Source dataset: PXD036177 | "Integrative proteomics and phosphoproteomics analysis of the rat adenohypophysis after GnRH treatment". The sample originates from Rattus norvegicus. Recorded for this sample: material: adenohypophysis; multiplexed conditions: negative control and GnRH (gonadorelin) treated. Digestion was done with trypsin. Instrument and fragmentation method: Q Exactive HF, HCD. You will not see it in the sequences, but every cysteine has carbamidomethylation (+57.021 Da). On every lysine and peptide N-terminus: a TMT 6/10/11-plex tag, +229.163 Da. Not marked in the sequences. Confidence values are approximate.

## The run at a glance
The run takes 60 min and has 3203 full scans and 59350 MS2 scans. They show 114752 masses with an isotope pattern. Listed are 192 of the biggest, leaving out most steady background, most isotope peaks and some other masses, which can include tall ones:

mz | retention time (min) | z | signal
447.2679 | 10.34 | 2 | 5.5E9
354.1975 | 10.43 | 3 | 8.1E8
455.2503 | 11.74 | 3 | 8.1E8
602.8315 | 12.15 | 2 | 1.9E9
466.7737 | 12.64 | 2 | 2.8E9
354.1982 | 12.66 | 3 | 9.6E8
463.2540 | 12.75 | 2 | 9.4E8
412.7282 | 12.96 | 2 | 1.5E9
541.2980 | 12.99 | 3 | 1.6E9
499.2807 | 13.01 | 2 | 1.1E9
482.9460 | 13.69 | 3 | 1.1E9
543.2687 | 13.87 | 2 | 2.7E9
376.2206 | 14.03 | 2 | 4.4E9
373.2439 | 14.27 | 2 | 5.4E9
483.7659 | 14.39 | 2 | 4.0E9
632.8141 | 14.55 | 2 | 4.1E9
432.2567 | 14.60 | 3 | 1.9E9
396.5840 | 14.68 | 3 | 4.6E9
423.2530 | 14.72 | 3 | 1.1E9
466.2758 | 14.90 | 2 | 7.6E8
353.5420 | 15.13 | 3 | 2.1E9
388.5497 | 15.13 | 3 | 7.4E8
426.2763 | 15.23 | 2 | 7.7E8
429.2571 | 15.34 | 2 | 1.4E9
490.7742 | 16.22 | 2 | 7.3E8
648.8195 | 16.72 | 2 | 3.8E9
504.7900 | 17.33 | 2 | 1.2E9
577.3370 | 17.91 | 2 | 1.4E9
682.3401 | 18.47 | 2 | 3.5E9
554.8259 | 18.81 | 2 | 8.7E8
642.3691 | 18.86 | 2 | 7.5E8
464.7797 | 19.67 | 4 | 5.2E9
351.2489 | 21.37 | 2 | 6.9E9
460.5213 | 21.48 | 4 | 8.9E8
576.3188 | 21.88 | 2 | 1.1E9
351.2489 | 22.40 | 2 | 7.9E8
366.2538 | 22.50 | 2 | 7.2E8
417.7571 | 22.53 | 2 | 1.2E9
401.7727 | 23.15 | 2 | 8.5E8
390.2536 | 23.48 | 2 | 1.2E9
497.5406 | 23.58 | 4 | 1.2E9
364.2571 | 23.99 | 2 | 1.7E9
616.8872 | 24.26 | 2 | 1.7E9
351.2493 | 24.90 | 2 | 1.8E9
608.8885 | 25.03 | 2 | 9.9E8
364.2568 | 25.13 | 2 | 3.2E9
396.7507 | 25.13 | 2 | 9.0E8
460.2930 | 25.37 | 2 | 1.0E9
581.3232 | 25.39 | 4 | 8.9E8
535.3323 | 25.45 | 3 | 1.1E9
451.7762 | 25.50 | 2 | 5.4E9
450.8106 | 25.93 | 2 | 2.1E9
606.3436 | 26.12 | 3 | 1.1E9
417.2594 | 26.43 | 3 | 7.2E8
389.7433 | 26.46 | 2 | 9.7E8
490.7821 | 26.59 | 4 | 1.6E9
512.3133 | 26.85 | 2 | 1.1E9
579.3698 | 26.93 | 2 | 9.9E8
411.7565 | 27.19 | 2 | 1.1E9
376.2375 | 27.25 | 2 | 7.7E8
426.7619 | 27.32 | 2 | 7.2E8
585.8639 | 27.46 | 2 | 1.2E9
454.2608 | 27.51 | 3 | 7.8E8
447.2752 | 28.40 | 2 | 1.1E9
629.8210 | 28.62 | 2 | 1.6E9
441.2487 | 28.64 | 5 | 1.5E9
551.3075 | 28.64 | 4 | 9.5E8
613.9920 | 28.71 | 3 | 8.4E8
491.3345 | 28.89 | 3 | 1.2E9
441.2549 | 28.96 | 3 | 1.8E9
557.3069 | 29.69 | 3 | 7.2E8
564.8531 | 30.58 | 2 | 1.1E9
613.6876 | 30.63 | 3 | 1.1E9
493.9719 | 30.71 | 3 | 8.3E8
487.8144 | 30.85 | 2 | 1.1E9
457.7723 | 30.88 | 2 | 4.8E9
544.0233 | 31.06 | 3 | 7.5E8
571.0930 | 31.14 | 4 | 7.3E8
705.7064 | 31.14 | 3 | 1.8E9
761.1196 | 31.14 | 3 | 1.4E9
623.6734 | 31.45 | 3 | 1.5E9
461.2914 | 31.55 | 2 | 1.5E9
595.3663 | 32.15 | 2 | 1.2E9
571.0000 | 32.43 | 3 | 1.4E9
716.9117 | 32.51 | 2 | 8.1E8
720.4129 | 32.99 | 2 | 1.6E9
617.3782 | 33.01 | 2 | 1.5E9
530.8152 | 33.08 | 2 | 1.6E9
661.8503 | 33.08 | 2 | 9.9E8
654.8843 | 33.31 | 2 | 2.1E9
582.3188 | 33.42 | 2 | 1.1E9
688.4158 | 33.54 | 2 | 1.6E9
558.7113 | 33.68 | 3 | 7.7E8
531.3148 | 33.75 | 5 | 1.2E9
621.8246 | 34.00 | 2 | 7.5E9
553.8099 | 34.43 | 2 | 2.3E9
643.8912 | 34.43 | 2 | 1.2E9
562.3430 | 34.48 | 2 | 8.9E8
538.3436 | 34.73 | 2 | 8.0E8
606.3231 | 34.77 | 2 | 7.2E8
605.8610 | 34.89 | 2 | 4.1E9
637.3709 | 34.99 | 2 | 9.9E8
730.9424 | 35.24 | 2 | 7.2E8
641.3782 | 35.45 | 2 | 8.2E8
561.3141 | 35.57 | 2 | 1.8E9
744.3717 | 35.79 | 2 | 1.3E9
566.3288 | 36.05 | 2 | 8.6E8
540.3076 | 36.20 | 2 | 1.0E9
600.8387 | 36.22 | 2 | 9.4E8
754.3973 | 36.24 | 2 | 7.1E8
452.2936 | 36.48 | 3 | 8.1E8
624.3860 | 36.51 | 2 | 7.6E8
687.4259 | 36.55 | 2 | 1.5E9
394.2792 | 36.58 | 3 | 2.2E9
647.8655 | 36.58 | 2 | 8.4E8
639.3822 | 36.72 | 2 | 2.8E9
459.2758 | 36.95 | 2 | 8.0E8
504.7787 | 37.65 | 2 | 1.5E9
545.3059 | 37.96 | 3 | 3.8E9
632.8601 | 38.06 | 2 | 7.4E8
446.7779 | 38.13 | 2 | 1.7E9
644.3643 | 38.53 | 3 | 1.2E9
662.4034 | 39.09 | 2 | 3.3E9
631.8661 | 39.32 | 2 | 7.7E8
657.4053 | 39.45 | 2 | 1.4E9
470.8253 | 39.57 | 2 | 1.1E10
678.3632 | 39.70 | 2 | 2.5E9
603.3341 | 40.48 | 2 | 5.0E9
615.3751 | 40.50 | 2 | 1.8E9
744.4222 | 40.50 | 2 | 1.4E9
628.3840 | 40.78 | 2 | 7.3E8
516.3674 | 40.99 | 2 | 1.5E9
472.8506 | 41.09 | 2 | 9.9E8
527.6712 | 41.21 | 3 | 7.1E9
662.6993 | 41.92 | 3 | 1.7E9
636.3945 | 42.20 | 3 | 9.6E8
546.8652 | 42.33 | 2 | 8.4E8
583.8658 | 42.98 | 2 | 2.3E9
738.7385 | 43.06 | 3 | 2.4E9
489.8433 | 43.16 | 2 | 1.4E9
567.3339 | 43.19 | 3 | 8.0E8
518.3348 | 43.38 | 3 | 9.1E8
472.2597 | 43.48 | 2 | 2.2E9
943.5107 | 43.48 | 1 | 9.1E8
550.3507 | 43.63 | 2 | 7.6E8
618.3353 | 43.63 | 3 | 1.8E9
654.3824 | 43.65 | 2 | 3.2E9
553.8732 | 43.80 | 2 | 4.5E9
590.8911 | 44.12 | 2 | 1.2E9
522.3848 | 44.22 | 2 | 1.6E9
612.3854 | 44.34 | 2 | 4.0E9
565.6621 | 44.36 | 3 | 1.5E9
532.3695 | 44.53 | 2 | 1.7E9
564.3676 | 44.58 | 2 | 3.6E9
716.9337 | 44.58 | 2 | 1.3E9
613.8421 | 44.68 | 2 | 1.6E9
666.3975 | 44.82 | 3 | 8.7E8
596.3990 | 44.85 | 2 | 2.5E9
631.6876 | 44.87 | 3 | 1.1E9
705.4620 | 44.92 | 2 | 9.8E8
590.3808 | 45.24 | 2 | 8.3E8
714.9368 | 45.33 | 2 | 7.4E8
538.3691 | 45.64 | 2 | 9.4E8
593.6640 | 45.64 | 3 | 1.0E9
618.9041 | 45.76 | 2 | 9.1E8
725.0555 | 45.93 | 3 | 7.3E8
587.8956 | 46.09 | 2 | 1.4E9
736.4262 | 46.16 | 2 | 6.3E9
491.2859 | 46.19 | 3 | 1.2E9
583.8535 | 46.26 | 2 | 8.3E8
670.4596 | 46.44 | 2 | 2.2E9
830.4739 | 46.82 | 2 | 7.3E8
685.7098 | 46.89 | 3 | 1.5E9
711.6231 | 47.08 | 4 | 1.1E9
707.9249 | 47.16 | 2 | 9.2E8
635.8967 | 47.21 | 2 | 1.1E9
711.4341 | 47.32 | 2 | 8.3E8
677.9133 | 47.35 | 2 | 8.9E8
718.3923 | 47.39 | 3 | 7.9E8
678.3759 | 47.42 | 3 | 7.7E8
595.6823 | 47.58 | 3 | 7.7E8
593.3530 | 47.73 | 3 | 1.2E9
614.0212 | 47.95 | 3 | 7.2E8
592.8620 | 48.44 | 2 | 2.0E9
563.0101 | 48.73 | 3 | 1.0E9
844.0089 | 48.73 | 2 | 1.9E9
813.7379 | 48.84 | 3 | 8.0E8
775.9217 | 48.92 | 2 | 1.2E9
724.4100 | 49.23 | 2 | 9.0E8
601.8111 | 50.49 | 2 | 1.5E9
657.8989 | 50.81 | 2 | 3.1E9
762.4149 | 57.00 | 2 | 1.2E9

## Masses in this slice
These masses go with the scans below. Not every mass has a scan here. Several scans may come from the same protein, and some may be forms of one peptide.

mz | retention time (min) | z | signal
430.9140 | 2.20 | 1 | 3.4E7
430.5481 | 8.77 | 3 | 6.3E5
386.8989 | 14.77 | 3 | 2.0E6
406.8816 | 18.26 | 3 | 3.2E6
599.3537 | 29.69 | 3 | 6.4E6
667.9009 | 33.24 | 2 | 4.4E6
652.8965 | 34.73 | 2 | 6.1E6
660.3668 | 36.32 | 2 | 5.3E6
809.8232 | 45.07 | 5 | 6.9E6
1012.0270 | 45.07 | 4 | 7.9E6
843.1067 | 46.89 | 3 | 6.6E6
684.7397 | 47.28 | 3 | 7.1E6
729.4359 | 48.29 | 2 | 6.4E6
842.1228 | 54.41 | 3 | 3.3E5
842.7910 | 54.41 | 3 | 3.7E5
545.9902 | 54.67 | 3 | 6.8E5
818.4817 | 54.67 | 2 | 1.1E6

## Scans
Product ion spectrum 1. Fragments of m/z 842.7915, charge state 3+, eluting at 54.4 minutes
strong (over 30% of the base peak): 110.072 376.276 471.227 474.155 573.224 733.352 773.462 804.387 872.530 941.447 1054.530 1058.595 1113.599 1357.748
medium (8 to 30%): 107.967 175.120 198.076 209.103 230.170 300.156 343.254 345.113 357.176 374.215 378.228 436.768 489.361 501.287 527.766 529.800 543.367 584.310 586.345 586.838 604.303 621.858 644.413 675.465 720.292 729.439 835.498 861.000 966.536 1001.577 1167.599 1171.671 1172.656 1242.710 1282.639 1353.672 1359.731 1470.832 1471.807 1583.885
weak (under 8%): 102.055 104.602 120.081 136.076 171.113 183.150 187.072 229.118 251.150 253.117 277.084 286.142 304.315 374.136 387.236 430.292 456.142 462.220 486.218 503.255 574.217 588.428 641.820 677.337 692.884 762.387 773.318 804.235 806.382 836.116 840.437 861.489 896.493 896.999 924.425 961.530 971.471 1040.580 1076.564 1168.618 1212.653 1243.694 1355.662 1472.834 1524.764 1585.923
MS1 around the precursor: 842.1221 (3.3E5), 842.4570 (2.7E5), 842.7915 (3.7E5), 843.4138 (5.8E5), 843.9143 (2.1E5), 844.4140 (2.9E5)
Best candidate: LSLTEVEGLADLIHAETEAQR via the M+2 peak
Assignment confidence: almost certain, 99%
Protein: 5-taurinomethyluridine-[tRNA] synthase subunit GTPB3, mitochondrial (Gtpbp3, Q5PQQ1)
Matched peaks: imm(E) 102.055, imm(H) 110.072, int(GL) 171.113, y1 175.120, int(EG) 187.072, int(HA) 209.103, int(EV) 229.118, whole tag 230.170, int(IH) 251.150, int(VEG) 286.142, int(EGL) 300.156, b1 343.254, int(GLAD) 357.176, y3 374.215, b2 430.292, y8-H2O++ 462.220, y8++ 471.227, y4 503.255, y9++ 527.766, b3 543.367, y10++ 584.310, y5 604.303, y11++ 641.820, b4 644.413, y12++ 677.337, y6 733.352, y14++ 762.387, b5 773.462, y7 804.387, parent-H2O+++ 836.116, b14++ 861.000, b6 872.530, b15++ 896.493, b15++ iso1 896.999, y8-NH3 924.425, y8 941.447, b7 1001.577, b8-H2O 1040.580, y9 1054.530, b8 1058.595, y10 1167.599, b9 1171.671, b10 1242.710, y11 1282.639, y12 1353.672, b11 1357.748, b12 1470.832, b13 1583.885

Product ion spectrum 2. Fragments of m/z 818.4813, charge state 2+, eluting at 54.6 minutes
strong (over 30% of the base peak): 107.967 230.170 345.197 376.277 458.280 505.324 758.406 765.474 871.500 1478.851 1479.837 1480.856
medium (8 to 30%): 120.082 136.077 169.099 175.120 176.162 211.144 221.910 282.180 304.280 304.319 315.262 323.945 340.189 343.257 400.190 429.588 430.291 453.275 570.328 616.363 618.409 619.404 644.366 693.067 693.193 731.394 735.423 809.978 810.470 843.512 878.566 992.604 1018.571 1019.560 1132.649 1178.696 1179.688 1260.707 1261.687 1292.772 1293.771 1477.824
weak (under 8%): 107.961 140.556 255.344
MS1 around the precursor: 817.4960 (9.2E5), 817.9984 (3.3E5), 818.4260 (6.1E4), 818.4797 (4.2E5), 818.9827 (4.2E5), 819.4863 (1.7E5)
Best candidate: DIWNIFLEK
Assignment confidence: almost certain, 99%
Protein: Rho guanine nucleotide exchange factor 11 (Arhgef11, F1LQS9)
Matched peaks: imm(F) 120.082, whole tag 230.170, b1 345.197, y1 376.277, a2 430.291, b2 458.280, y2 505.324, a3 616.363, y3 618.409, b3 644.366, b4 758.406, y4 765.474, parent-NH3++ 809.978, b5 871.500, y5 878.566, y6 992.604, b6 1018.571, y7 1178.696, b8 1260.707

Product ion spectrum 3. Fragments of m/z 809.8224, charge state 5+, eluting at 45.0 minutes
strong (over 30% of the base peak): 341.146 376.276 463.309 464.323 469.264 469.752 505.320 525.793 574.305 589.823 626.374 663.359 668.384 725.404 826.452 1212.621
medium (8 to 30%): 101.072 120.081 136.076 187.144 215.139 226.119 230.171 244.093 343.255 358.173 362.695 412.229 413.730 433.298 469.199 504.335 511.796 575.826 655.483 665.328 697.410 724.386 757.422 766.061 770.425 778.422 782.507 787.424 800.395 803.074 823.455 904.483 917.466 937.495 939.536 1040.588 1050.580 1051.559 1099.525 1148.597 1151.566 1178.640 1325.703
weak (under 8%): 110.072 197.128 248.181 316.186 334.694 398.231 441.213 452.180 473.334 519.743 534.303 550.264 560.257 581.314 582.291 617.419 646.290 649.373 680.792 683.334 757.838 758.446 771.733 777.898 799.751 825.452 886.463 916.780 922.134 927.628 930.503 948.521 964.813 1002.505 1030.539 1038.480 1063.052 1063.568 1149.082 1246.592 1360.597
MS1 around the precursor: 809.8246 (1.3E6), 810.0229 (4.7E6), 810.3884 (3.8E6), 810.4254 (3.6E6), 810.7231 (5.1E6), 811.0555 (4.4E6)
Best candidate: LEHDVNIQFPDKDDGNQPQDQITITGYEK
Assignment confidence: almost certain, 99%
Protein: Vigilin (Hdlbp, Q9Z1A6)
Matched peaks: imm(Q) 101.072, imm(H) 110.072, imm(F) 120.081, imm(Y) 136.076, int(IT-CO) 187.144, int(IT-H2O) 197.128, int(IT) 215.139, int(QP) 226.119, whole tag 230.171, int(QD) 244.093, int(TIT) 316.186, y3++ 334.694, int(PQD) 341.146, b1 343.255, b4++ 362.695, y1 376.276, b5++ 412.229, y5++ 413.730, y2 505.320, y7-H2O++ 511.796, b7++ 525.793, b8-NH3++ 581.314, int(PQDQI) 582.291, b8++ 589.823, b9++ 663.359, y3 668.384, int(PQDQIT) 683.334, b4 724.386, y4 725.404, b16+++ 766.061, int(PDKDD) 800.395, b5 823.455, y5 826.452, b20+++ 922.134, b6 937.495, y6 939.536, b21+++ 964.813, b22+++ 1002.505, y7 1040.588, b7 1050.580, b14++ 1063.052, b16++ 1148.597, b8 1178.640, b17++ 1212.621, b9 1325.703
Another precursor seems to contribute: NTEPVM(+15.99)DSDGSFFMYSK, charge 3, m/z 810.39; its peaks: y2 463.309, b3 574.305, y3 626.374, b5 770.425, y5 904.483, b6 917.466

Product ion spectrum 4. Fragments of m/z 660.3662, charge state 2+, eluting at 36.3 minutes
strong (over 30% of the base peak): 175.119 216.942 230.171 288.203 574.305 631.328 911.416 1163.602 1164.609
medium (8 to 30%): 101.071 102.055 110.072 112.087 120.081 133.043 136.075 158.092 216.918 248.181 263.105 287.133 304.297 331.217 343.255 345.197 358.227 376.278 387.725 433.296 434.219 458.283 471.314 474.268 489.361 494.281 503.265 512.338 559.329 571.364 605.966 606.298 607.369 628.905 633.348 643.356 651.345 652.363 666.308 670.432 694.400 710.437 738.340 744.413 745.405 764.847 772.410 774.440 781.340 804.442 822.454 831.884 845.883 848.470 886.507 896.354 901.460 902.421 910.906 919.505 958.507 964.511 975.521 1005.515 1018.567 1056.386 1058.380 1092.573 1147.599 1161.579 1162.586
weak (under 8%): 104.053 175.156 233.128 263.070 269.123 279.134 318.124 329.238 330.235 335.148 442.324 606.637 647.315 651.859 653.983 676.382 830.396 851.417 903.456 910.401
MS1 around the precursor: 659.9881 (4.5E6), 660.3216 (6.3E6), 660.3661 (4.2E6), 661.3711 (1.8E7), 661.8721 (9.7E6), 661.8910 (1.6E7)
Best candidate: DLIVSEMQR
Assignment confidence: about even, 60%
Protein: Rho guanine nucleotide exchange factor 11 (Arhgef11, F1LQS9), if the peptide is right
Matched peaks: imm(Q) 101.071, imm(E) 102.055, imm(M) 104.053, imm(R-NH3) 112.087, y1-NH3 158.092, y1 175.119, whole tag 230.171, b1 345.197, y3 434.219, b2 458.283, b3 571.364, parent-NH3++ 651.859, b4 670.432, b6 886.507, y8-NH3 958.507, y8 975.521

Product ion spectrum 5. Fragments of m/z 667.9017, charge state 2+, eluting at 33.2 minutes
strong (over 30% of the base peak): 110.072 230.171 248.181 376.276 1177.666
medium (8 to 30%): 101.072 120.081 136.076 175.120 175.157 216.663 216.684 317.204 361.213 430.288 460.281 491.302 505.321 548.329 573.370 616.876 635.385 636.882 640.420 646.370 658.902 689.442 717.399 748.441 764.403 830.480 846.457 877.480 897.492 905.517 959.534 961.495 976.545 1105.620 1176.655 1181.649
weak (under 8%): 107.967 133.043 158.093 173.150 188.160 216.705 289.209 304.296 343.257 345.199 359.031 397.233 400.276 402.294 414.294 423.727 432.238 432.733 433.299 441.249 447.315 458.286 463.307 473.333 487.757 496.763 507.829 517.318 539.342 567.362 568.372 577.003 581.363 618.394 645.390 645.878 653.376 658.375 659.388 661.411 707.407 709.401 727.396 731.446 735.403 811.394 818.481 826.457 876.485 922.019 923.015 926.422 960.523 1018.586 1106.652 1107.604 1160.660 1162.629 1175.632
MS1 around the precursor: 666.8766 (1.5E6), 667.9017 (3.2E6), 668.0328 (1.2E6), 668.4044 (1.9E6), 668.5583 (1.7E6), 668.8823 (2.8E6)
Best candidate: SLSEAIEK
Assignment confidence: almost certain, 99%
Protein: Similar to CG31653-PA, isoform CRA_a (Bltp3b, A6IFS5)
Matched peaks: whole tag 230.171, a1 289.209, b1 317.204, y1 376.276, a2 402.294, b2 430.288, y2 505.321, b3 517.318, y3 618.394, b4 646.370, parent-H2O++ 658.902, parent-NH3++ 659.388, y4 689.442, b5 717.399, y5 818.481, b6 830.480, y6 905.517, b7 959.534, y7 1018.586
Another precursor seems to contribute: MVLSADDK, charge 2, m/z 668.88; its peaks: b2 460.281, y2 491.302, y5 764.403, b6 846.457, y6 877.480, b7 961.495

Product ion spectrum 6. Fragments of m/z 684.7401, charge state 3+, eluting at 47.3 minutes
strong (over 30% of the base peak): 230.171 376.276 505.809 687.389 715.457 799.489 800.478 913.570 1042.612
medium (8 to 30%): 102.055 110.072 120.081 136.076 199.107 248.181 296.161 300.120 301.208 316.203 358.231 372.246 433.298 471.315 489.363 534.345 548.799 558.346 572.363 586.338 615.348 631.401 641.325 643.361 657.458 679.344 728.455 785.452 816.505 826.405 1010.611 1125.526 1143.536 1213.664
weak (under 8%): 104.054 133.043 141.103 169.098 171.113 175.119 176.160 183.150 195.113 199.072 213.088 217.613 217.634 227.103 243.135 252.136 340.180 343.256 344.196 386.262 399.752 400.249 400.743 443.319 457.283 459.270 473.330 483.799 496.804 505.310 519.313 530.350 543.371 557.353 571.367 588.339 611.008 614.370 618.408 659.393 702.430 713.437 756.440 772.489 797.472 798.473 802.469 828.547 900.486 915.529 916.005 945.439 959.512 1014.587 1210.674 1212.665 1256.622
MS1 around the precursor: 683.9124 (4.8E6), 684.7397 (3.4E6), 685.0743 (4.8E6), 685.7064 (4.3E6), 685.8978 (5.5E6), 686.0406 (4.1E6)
Best candidate: TQVELLEPPTPELK
Assignment confidence: almost certain, 99%
Protein: Glycogen [starch] synthase, muscle (Gys1, A2RRU1)
Matched peaks: imm(E) 102.055, int(PT-CO) 171.113, int(PP) 195.113, int(PT) 199.107, int(EP) 227.103, whole tag 230.171, int(EL) 243.135, int(PPT) 296.161, y4++ 358.231, y1 376.276, y5-H2O++ 399.752, y6++ 457.283, y2 489.363, y7-H2O++ 496.804, y7++ 505.809, a3 530.350, b3 558.346, y3 618.408, a4 659.393, b4 687.389, y4 715.457, y12++ 797.472, b5 800.478, y5 816.505, y7 1010.611, b7 1042.612

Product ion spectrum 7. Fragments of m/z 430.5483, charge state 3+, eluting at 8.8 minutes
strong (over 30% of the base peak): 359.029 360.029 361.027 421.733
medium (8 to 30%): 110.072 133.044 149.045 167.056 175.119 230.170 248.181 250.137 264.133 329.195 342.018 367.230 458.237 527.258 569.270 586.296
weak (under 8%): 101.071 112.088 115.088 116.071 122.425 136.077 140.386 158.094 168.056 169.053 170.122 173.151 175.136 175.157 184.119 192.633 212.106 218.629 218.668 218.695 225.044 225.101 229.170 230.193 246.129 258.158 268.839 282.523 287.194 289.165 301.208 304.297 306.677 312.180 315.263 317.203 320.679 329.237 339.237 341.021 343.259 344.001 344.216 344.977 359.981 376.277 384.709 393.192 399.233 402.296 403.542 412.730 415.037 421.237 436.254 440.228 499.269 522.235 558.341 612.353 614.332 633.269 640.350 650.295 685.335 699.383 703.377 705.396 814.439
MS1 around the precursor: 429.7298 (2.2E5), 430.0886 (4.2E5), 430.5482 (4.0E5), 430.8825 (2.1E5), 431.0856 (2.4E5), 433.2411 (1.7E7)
Best candidate: HCLQEAM(+15.99)R
Assignment confidence: almost certain, 98%
Protein: Ring finger protein 213 (Rnf213, A0A8I6AKP6)
Matched peaks: imm(Q) 101.071, imm(H) 110.072, imm(R-NH3) 112.088, imm(C(cam)) 133.044, y1-NH3 158.094, y1 175.119, b1++ 184.119, whole tag 230.170, y2-CH4SO 258.158, b2++ 264.133, b3++ 320.679, y3-CH4SO 329.195, a1 339.237, b1 367.230, b4++ 384.709, y3 393.192, b5-H2O++ 440.228, y4-CH4SO 458.237, a2 499.269, y4 522.235, b2 527.258, y5-CH4SO 586.296, a3 612.353, y5-NH3 633.269, b3 640.350, y5 650.295, y6-CH4SO 699.383

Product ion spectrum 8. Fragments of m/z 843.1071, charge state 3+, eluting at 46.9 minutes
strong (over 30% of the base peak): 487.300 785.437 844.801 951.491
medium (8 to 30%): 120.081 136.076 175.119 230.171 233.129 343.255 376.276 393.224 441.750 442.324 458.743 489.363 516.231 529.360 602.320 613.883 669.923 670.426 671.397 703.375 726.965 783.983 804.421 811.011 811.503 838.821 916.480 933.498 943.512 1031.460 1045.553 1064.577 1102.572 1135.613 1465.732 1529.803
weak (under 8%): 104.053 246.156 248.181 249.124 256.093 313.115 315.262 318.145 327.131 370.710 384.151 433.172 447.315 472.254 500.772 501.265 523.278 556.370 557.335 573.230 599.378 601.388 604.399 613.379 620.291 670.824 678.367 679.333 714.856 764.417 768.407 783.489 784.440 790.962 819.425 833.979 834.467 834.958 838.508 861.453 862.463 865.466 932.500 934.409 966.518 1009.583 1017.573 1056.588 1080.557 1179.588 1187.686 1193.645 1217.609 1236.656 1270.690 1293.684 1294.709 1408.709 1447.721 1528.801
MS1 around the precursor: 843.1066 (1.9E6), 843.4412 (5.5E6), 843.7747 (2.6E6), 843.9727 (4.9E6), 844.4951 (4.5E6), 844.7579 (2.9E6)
Best candidate: IQQETGGLVDILPPCGETSQR
Assignment confidence: highly likely, 85%
Also possible: IQQEGTGLVDILPPCGETSQR, less likely, 5%
These differ by one swap of neighbours.
Protein: Rho guanine nucleotide exchange factor 11 (Arhgef11, F1LQS9)
Matched peaks for the leading candidate: y1 175.119, whole tag 230.171, a1 315.262, b1 343.255, y9++ 516.231, b3 599.378, y5 620.291, y8 934.409, b7 943.512, y9 1031.460, b8 1056.588, b10 1270.690

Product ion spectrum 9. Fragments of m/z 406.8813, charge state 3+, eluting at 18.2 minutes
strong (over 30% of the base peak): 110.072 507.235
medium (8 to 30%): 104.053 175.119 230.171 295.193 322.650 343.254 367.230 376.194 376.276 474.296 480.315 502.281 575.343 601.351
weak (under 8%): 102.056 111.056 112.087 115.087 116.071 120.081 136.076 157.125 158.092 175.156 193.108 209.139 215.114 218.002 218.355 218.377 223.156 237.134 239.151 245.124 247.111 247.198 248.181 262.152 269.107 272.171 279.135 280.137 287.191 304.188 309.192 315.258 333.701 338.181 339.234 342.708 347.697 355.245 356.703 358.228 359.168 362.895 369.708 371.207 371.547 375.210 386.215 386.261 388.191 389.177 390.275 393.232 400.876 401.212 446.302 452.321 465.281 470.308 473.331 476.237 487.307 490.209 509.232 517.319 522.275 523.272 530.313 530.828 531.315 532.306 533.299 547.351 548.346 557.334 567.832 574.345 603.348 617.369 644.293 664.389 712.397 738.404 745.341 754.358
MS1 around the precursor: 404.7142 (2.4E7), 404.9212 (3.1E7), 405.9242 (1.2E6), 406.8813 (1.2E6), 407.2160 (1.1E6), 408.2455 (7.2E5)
Best candidate: LMTHMNSR
Assignment confidence: almost certain, 99%
Protein: Hydroxysteroid dehydrogenase-like protein 2 (Hsdl2, Q4V8F9)
Matched peaks: imm(M) 104.053, imm(H) 110.072, imm(R-NH3) 112.087, y1-NH3 158.092, y1 175.119, whole tag 230.171, y2-NH3 245.124, y2 262.152, int(HM) 269.107, a1 315.258, y5++ 322.650, b1 343.254, b4-H2O++ 347.697, b4++ 356.703, y3-NH3 359.168, y3 376.194, parent-H2O+++ 400.876, parent-H2O+++ iso1 401.212, a2 446.302, b2 474.296, y4-NH3 490.209, y4 507.235, a3 547.351, b3-H2O 557.334, b3 575.343, y5 644.293, b4 712.397, y6 745.341

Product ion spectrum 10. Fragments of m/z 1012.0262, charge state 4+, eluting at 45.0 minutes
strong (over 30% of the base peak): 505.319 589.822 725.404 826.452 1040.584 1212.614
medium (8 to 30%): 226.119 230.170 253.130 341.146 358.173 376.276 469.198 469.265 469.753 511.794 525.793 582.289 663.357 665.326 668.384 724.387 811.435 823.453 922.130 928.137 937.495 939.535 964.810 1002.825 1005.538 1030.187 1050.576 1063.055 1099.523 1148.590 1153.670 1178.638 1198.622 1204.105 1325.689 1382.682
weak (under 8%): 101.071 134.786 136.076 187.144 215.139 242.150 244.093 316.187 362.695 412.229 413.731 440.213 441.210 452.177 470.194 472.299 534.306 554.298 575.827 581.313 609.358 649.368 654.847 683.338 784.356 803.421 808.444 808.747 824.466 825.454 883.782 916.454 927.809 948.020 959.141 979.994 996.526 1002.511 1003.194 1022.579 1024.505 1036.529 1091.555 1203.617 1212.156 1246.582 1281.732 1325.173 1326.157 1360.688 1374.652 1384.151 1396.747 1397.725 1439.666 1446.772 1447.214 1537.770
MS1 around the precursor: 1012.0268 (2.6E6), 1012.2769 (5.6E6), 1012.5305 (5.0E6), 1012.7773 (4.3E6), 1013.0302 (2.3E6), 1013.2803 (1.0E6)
The same neutral mass as scan 3, at another charge and at about the same time. Recurring here: that scan's y1, y2, y3, y4, y5, y5++, y6 and y7.
Best candidate: LEHDVNIQFPDKDDGNQPQDQITITGYEK
Assignment confidence: almost certain, 99%
Protein: Vigilin (Hdlbp, Q9Z1A6)
Matched peaks: imm(Q) 101.071, imm(Y) 136.076, int(IT-CO) 187.144, int(IT) 215.139, int(QP) 226.119, whole tag 230.170, int(IQ) 242.150, int(QD) 244.093, int(TIT) 316.187, int(PQD) 341.146, b4++ 362.695, y1 376.276, b5++ 412.229, y5++ 413.731, b2 472.299, y2 505.319, y7-H2O++ 511.794, b7++ 525.793, b8-NH3++ 581.313, int(PQDQI) 582.289, b8++ 589.822, b3 609.358, b9-NH3++ 654.847, b9++ 663.357, y3 668.384, int(PQDQIT) 683.338, b4 724.387, y4 725.404, y5-H2O 808.444, b17+++ 808.747, y12++ 811.435, b5 823.453, y5 826.452, b19+++ 883.782, b20+++ 922.130, b6 937.495, y6 939.535, b12++ 948.020, b21+++ 964.810, b13-H2O++ 996.526, b22+++ 1002.511, b13++ 1005.538, y7-H2O 1022.579, y7 1040.584, b7 1050.576, b14++ 1063.055, b15++ 1091.555, b16++ 1148.590, y8 1153.670, b8 1178.638, b17-H2O++ 1203.617, b17-NH3++ 1204.105, b17++ 1212.614, y9 1281.732, b19++ 1325.173, y20++ 1360.688, b20++ 1382.682, y10 1396.747

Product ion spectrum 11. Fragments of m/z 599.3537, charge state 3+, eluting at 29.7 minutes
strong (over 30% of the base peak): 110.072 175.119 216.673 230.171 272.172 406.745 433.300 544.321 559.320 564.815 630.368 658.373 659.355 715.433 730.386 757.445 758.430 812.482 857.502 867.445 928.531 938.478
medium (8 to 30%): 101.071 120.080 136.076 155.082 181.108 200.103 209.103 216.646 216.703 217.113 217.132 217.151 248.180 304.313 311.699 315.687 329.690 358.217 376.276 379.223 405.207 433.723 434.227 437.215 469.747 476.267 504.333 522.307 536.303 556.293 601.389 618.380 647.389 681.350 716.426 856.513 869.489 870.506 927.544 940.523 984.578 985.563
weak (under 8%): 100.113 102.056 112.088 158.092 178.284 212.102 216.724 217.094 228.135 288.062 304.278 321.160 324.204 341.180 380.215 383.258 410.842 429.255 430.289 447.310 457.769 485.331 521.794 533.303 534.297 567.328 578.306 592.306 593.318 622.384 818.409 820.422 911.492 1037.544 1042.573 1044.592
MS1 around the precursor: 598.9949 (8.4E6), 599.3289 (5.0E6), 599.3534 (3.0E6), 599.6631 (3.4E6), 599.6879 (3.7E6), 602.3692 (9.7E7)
Best candidate: SGANVVVAGPPNAGK
Assignment confidence: almost certain, 98%
Protein: 5-taurinomethyluridine-[tRNA] synthase subunit GTPB3, mitochondrial (Gtpbp3, Q5PQQ1)
Matched peaks: y2++ 217.151, int(VAG) 228.135, whole tag 230.171, y5++ 358.217, y1 376.276, y6++ 406.745, y2 433.300, int(PPNAG) 437.215, y3 504.333, y4 618.380, b5 658.373, y5 715.433, b6 757.445, y6 812.482, b7 856.513, y7 869.489, b8 927.544, y8 940.523, b9 984.578

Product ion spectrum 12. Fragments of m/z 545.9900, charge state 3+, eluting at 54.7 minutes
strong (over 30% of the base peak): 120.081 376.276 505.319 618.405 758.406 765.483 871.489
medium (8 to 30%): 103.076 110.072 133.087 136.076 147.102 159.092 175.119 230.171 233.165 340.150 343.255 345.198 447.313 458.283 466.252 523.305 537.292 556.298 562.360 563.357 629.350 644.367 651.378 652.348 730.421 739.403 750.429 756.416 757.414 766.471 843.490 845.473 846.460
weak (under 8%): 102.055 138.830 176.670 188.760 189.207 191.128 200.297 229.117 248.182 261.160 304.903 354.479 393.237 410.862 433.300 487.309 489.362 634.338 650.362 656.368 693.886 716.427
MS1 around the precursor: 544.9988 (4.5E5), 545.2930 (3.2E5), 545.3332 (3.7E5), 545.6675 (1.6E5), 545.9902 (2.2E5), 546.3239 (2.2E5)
The same neutral mass as scan 2, at another charge and at about the same time. Recurring here: that scan's b1, b2, b3, b4, b5, y1, y2 and y3.
Best candidate: DIWNIFLEK
Assignment confidence: almost certain, 99%
Protein: Rho guanine nucleotide exchange factor 11 (Arhgef11, F1LQS9)
Matched peaks: imm(E) 102.055, imm(F) 120.081, imm(W) 159.092, whole tag 230.171, int(IF-CO) 233.165, int(IF) 261.160, b1 345.198, y1 376.276, b2 458.283, y2-H2O 487.309, y2 505.319, y3 618.405, b3 644.367, b4 758.406, a5 843.490, b5 871.489

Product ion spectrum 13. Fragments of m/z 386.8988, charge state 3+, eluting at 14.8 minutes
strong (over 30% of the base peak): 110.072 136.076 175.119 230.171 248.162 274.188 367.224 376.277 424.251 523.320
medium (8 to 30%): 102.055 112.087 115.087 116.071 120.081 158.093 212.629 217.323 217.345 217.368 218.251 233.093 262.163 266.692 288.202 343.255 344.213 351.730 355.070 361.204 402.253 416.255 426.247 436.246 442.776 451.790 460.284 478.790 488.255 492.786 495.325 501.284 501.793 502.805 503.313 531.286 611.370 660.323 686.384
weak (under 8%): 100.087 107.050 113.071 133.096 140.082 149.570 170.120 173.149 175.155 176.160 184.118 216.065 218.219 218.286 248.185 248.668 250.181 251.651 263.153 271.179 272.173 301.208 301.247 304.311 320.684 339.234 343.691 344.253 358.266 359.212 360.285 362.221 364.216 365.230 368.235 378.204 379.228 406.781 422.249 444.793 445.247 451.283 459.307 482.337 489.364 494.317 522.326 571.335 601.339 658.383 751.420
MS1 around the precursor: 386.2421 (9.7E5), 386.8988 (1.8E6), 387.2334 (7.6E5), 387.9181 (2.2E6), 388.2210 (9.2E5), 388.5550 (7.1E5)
Best candidate: LREENIR
Assignment confidence: highly likely, 85%
Protein: Collagen type VI alpha 6 chain (Col6a6, D3ZL10)
Matched peaks: imm(E) 102.055, imm(R-NH3) 112.087, y1-NH3 158.093, y1 175.119, whole tag 230.171, b2++ 250.181, y2-NH3 271.179, y2 288.202, b1 343.255, b4++ 379.228, y3 402.253, b5++ 436.246, b2-NH3 482.337, b6++ 492.786, y4 531.286, b3-NH3 611.370, y5 660.323

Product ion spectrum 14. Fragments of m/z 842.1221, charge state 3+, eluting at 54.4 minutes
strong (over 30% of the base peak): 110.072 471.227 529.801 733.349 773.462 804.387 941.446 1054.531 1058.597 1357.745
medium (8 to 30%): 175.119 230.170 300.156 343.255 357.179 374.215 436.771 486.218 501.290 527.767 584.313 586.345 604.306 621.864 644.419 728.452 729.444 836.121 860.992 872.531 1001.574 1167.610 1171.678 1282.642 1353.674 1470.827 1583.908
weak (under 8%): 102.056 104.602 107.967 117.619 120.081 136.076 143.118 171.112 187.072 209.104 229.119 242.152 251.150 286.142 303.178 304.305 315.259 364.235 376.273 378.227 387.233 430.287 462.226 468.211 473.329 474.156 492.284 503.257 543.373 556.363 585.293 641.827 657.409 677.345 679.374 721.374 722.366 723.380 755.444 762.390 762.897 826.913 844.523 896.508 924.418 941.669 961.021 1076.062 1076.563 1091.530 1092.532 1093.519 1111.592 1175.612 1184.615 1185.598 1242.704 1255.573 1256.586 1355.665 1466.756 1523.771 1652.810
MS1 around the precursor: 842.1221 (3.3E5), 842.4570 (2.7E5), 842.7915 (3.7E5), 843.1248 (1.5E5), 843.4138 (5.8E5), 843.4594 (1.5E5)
Best candidate: LSLTEVEGLADLIHAETEAQR
Assignment confidence: almost certain, 99%
Protein: 5-taurinomethyluridine-[tRNA] synthase subunit GTPB3, mitochondrial (Gtpbp3, Q5PQQ1)
Matched peaks: imm(E) 102.056, imm(H) 110.072, int(GL-CO) 143.118, int(GL) 171.112, y1 175.119, int(EG) 187.072, int(HA) 209.104, int(EV) 229.119, whole tag 230.170, int(GLA) 242.152, int(IH) 251.150, int(VEG) 286.142, int(EGL) 300.156, y2 303.178, a1 315.259, b1 343.255, int(GLAD) 357.179, int(LIH) 364.235, y3 374.215, b2 430.287, y8-H2O++ 462.226, y8++ 471.227, y4 503.257, y9++ 527.767, b3 543.373, y10++ 584.313, y5 604.306, y11++ 641.827, b4 644.419, y12++ 677.345, y6 733.349, b5-H2O 755.444, y14++ 762.390, y14++ iso1 762.897, b5 773.462, y7 804.387, y15++ 826.913, parent-H2O+++ 836.121, b14++ 860.992, b6 872.531, b15++ 896.508, y8-NH3 924.418, y8 941.446, b16++ 961.021, b7 1001.574, y9 1054.531, b8 1058.597, b18++ 1076.062, b18++ iso1 1076.563, b19++ 1111.592, y10 1167.610, b9 1171.678, b20++ 1175.612, b10 1242.704, y11 1282.642, y12 1353.674, b11 1357.745, y13 1466.756, b12 1470.827, y14 1523.771, b13 1583.908, y15 1652.810

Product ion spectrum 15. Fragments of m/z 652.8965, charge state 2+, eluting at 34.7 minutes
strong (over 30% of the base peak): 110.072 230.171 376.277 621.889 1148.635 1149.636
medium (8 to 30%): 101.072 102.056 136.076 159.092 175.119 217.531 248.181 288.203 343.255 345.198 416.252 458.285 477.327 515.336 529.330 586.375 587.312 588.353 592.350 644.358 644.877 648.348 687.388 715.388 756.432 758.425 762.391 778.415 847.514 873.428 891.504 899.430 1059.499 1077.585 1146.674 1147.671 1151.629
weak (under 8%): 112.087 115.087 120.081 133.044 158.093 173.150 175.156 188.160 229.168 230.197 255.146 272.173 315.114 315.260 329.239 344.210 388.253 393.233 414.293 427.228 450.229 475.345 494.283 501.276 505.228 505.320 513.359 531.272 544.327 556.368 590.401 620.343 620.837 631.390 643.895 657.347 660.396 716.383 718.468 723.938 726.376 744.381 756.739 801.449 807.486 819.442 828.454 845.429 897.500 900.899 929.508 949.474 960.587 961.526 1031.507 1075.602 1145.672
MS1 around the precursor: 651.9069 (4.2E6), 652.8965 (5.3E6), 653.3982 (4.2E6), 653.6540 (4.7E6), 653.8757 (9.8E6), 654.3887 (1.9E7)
Best candidate: DLEQLTK
Assignment confidence: highly likely, 90%
Protein: Ring finger protein 213 (Rnf213, A0A8I6AKP6)
Matched peaks: imm(Q) 101.072, imm(E) 102.056, whole tag 230.171, b1 345.198, y1 376.277, b2 458.285, y2 477.327, y3 590.401, parent-H2O++ 643.895, a4 687.388, b4 715.388, y4 718.468, b5 828.454, y5 847.514, b6 929.508, y6 960.587
Another precursor seems to contribute: YTYSEWHNFTQPR, charge 3, m/z 653.32; its peaks: y1 175.119, y2 272.173, b2 494.283, y4 501.276, y5 648.348, b3 657.347, b4 744.381, y6 762.391, b6 1059.499

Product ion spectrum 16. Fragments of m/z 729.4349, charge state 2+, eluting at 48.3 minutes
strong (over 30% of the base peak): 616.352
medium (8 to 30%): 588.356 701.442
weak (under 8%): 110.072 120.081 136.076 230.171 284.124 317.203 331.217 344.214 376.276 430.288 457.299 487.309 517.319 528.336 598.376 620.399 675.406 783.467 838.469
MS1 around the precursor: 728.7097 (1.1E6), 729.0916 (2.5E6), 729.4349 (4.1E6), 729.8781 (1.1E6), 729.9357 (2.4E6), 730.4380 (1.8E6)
Best candidate: NLAFYPFK
Assignment confidence: highly likely, 90%
Protein: Ring finger protein 213 (Rnf213, A0A8I6AKP6)
Matched peaks: imm(F) 120.081, imm(Y) 136.076, whole tag 230.171, b1 344.214, y1 376.276, b2 457.299, b3 528.336, y3 620.399, b4 675.406, y4 783.467, b5 838.469

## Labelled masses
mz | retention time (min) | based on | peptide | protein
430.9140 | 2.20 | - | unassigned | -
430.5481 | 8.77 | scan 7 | HCLQEAM(+15.99)R | Rnf213
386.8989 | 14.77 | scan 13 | LREENIR | Col6a6
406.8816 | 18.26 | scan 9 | LMTHMNSR | Hsdl2
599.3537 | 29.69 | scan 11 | SGANVVVAGPPNAGK | Gtpbp3
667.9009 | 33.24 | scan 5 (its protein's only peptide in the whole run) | SLSEAIEK | Bltp3b (rests on one peptide)
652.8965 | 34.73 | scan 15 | DLEQLTK | Rnf213
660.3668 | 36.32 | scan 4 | DLIVSEMQR (uncertain) | Arhgef11, if the peptide is right
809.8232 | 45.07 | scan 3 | LEHDVNIQFPDKDDGNQPQDQITITGYEK | Hdlbp
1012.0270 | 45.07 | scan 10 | LEHDVNIQFPDKDDGNQPQDQITITGYEK | Hdlbp
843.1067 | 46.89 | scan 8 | IQQETGGLVDILPPCGETSQR | Arhgef11
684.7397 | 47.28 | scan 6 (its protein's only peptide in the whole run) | TQVELLEPPTPELK | Gys1 (rests on one peptide)
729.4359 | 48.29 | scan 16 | NLAFYPFK | Rnf213
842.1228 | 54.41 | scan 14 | LSLTEVEGLADLIHAETEAQR | Gtpbp3
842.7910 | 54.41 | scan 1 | LSLTEVEGLADLIHAETEAQR via the M+2 peak | Gtpbp3
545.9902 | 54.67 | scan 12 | DIWNIFLEK | Arhgef11
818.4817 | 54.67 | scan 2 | DIWNIFLEK | Arhgef11

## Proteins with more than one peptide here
- Scans 1, 11 and 14: 2 peptides of 5-taurinomethyluridine-[tRNA] synthase subunit GTPB3, mitochondrial (Gtpbp3, Q5PQQ1). These scans cover residues 153-173 and 248-262 of its 492 residues.
- Scans 2, 8 and 12: 2 peptides of Rho guanine nucleotide exchange factor 11 (Arhgef11, F1LQS9). These scans cover residues 258-278 and 435-443 of its 1574 residues. Scan 4 may belong here too.
- Scans 7, 15 and 16: 3 peptides of Ring finger protein 213 (Rnf213, A0A8I6AKP6). These scans cover residues 1727-1734, 4423-4430 and 4580-4586 of its 5158 residues.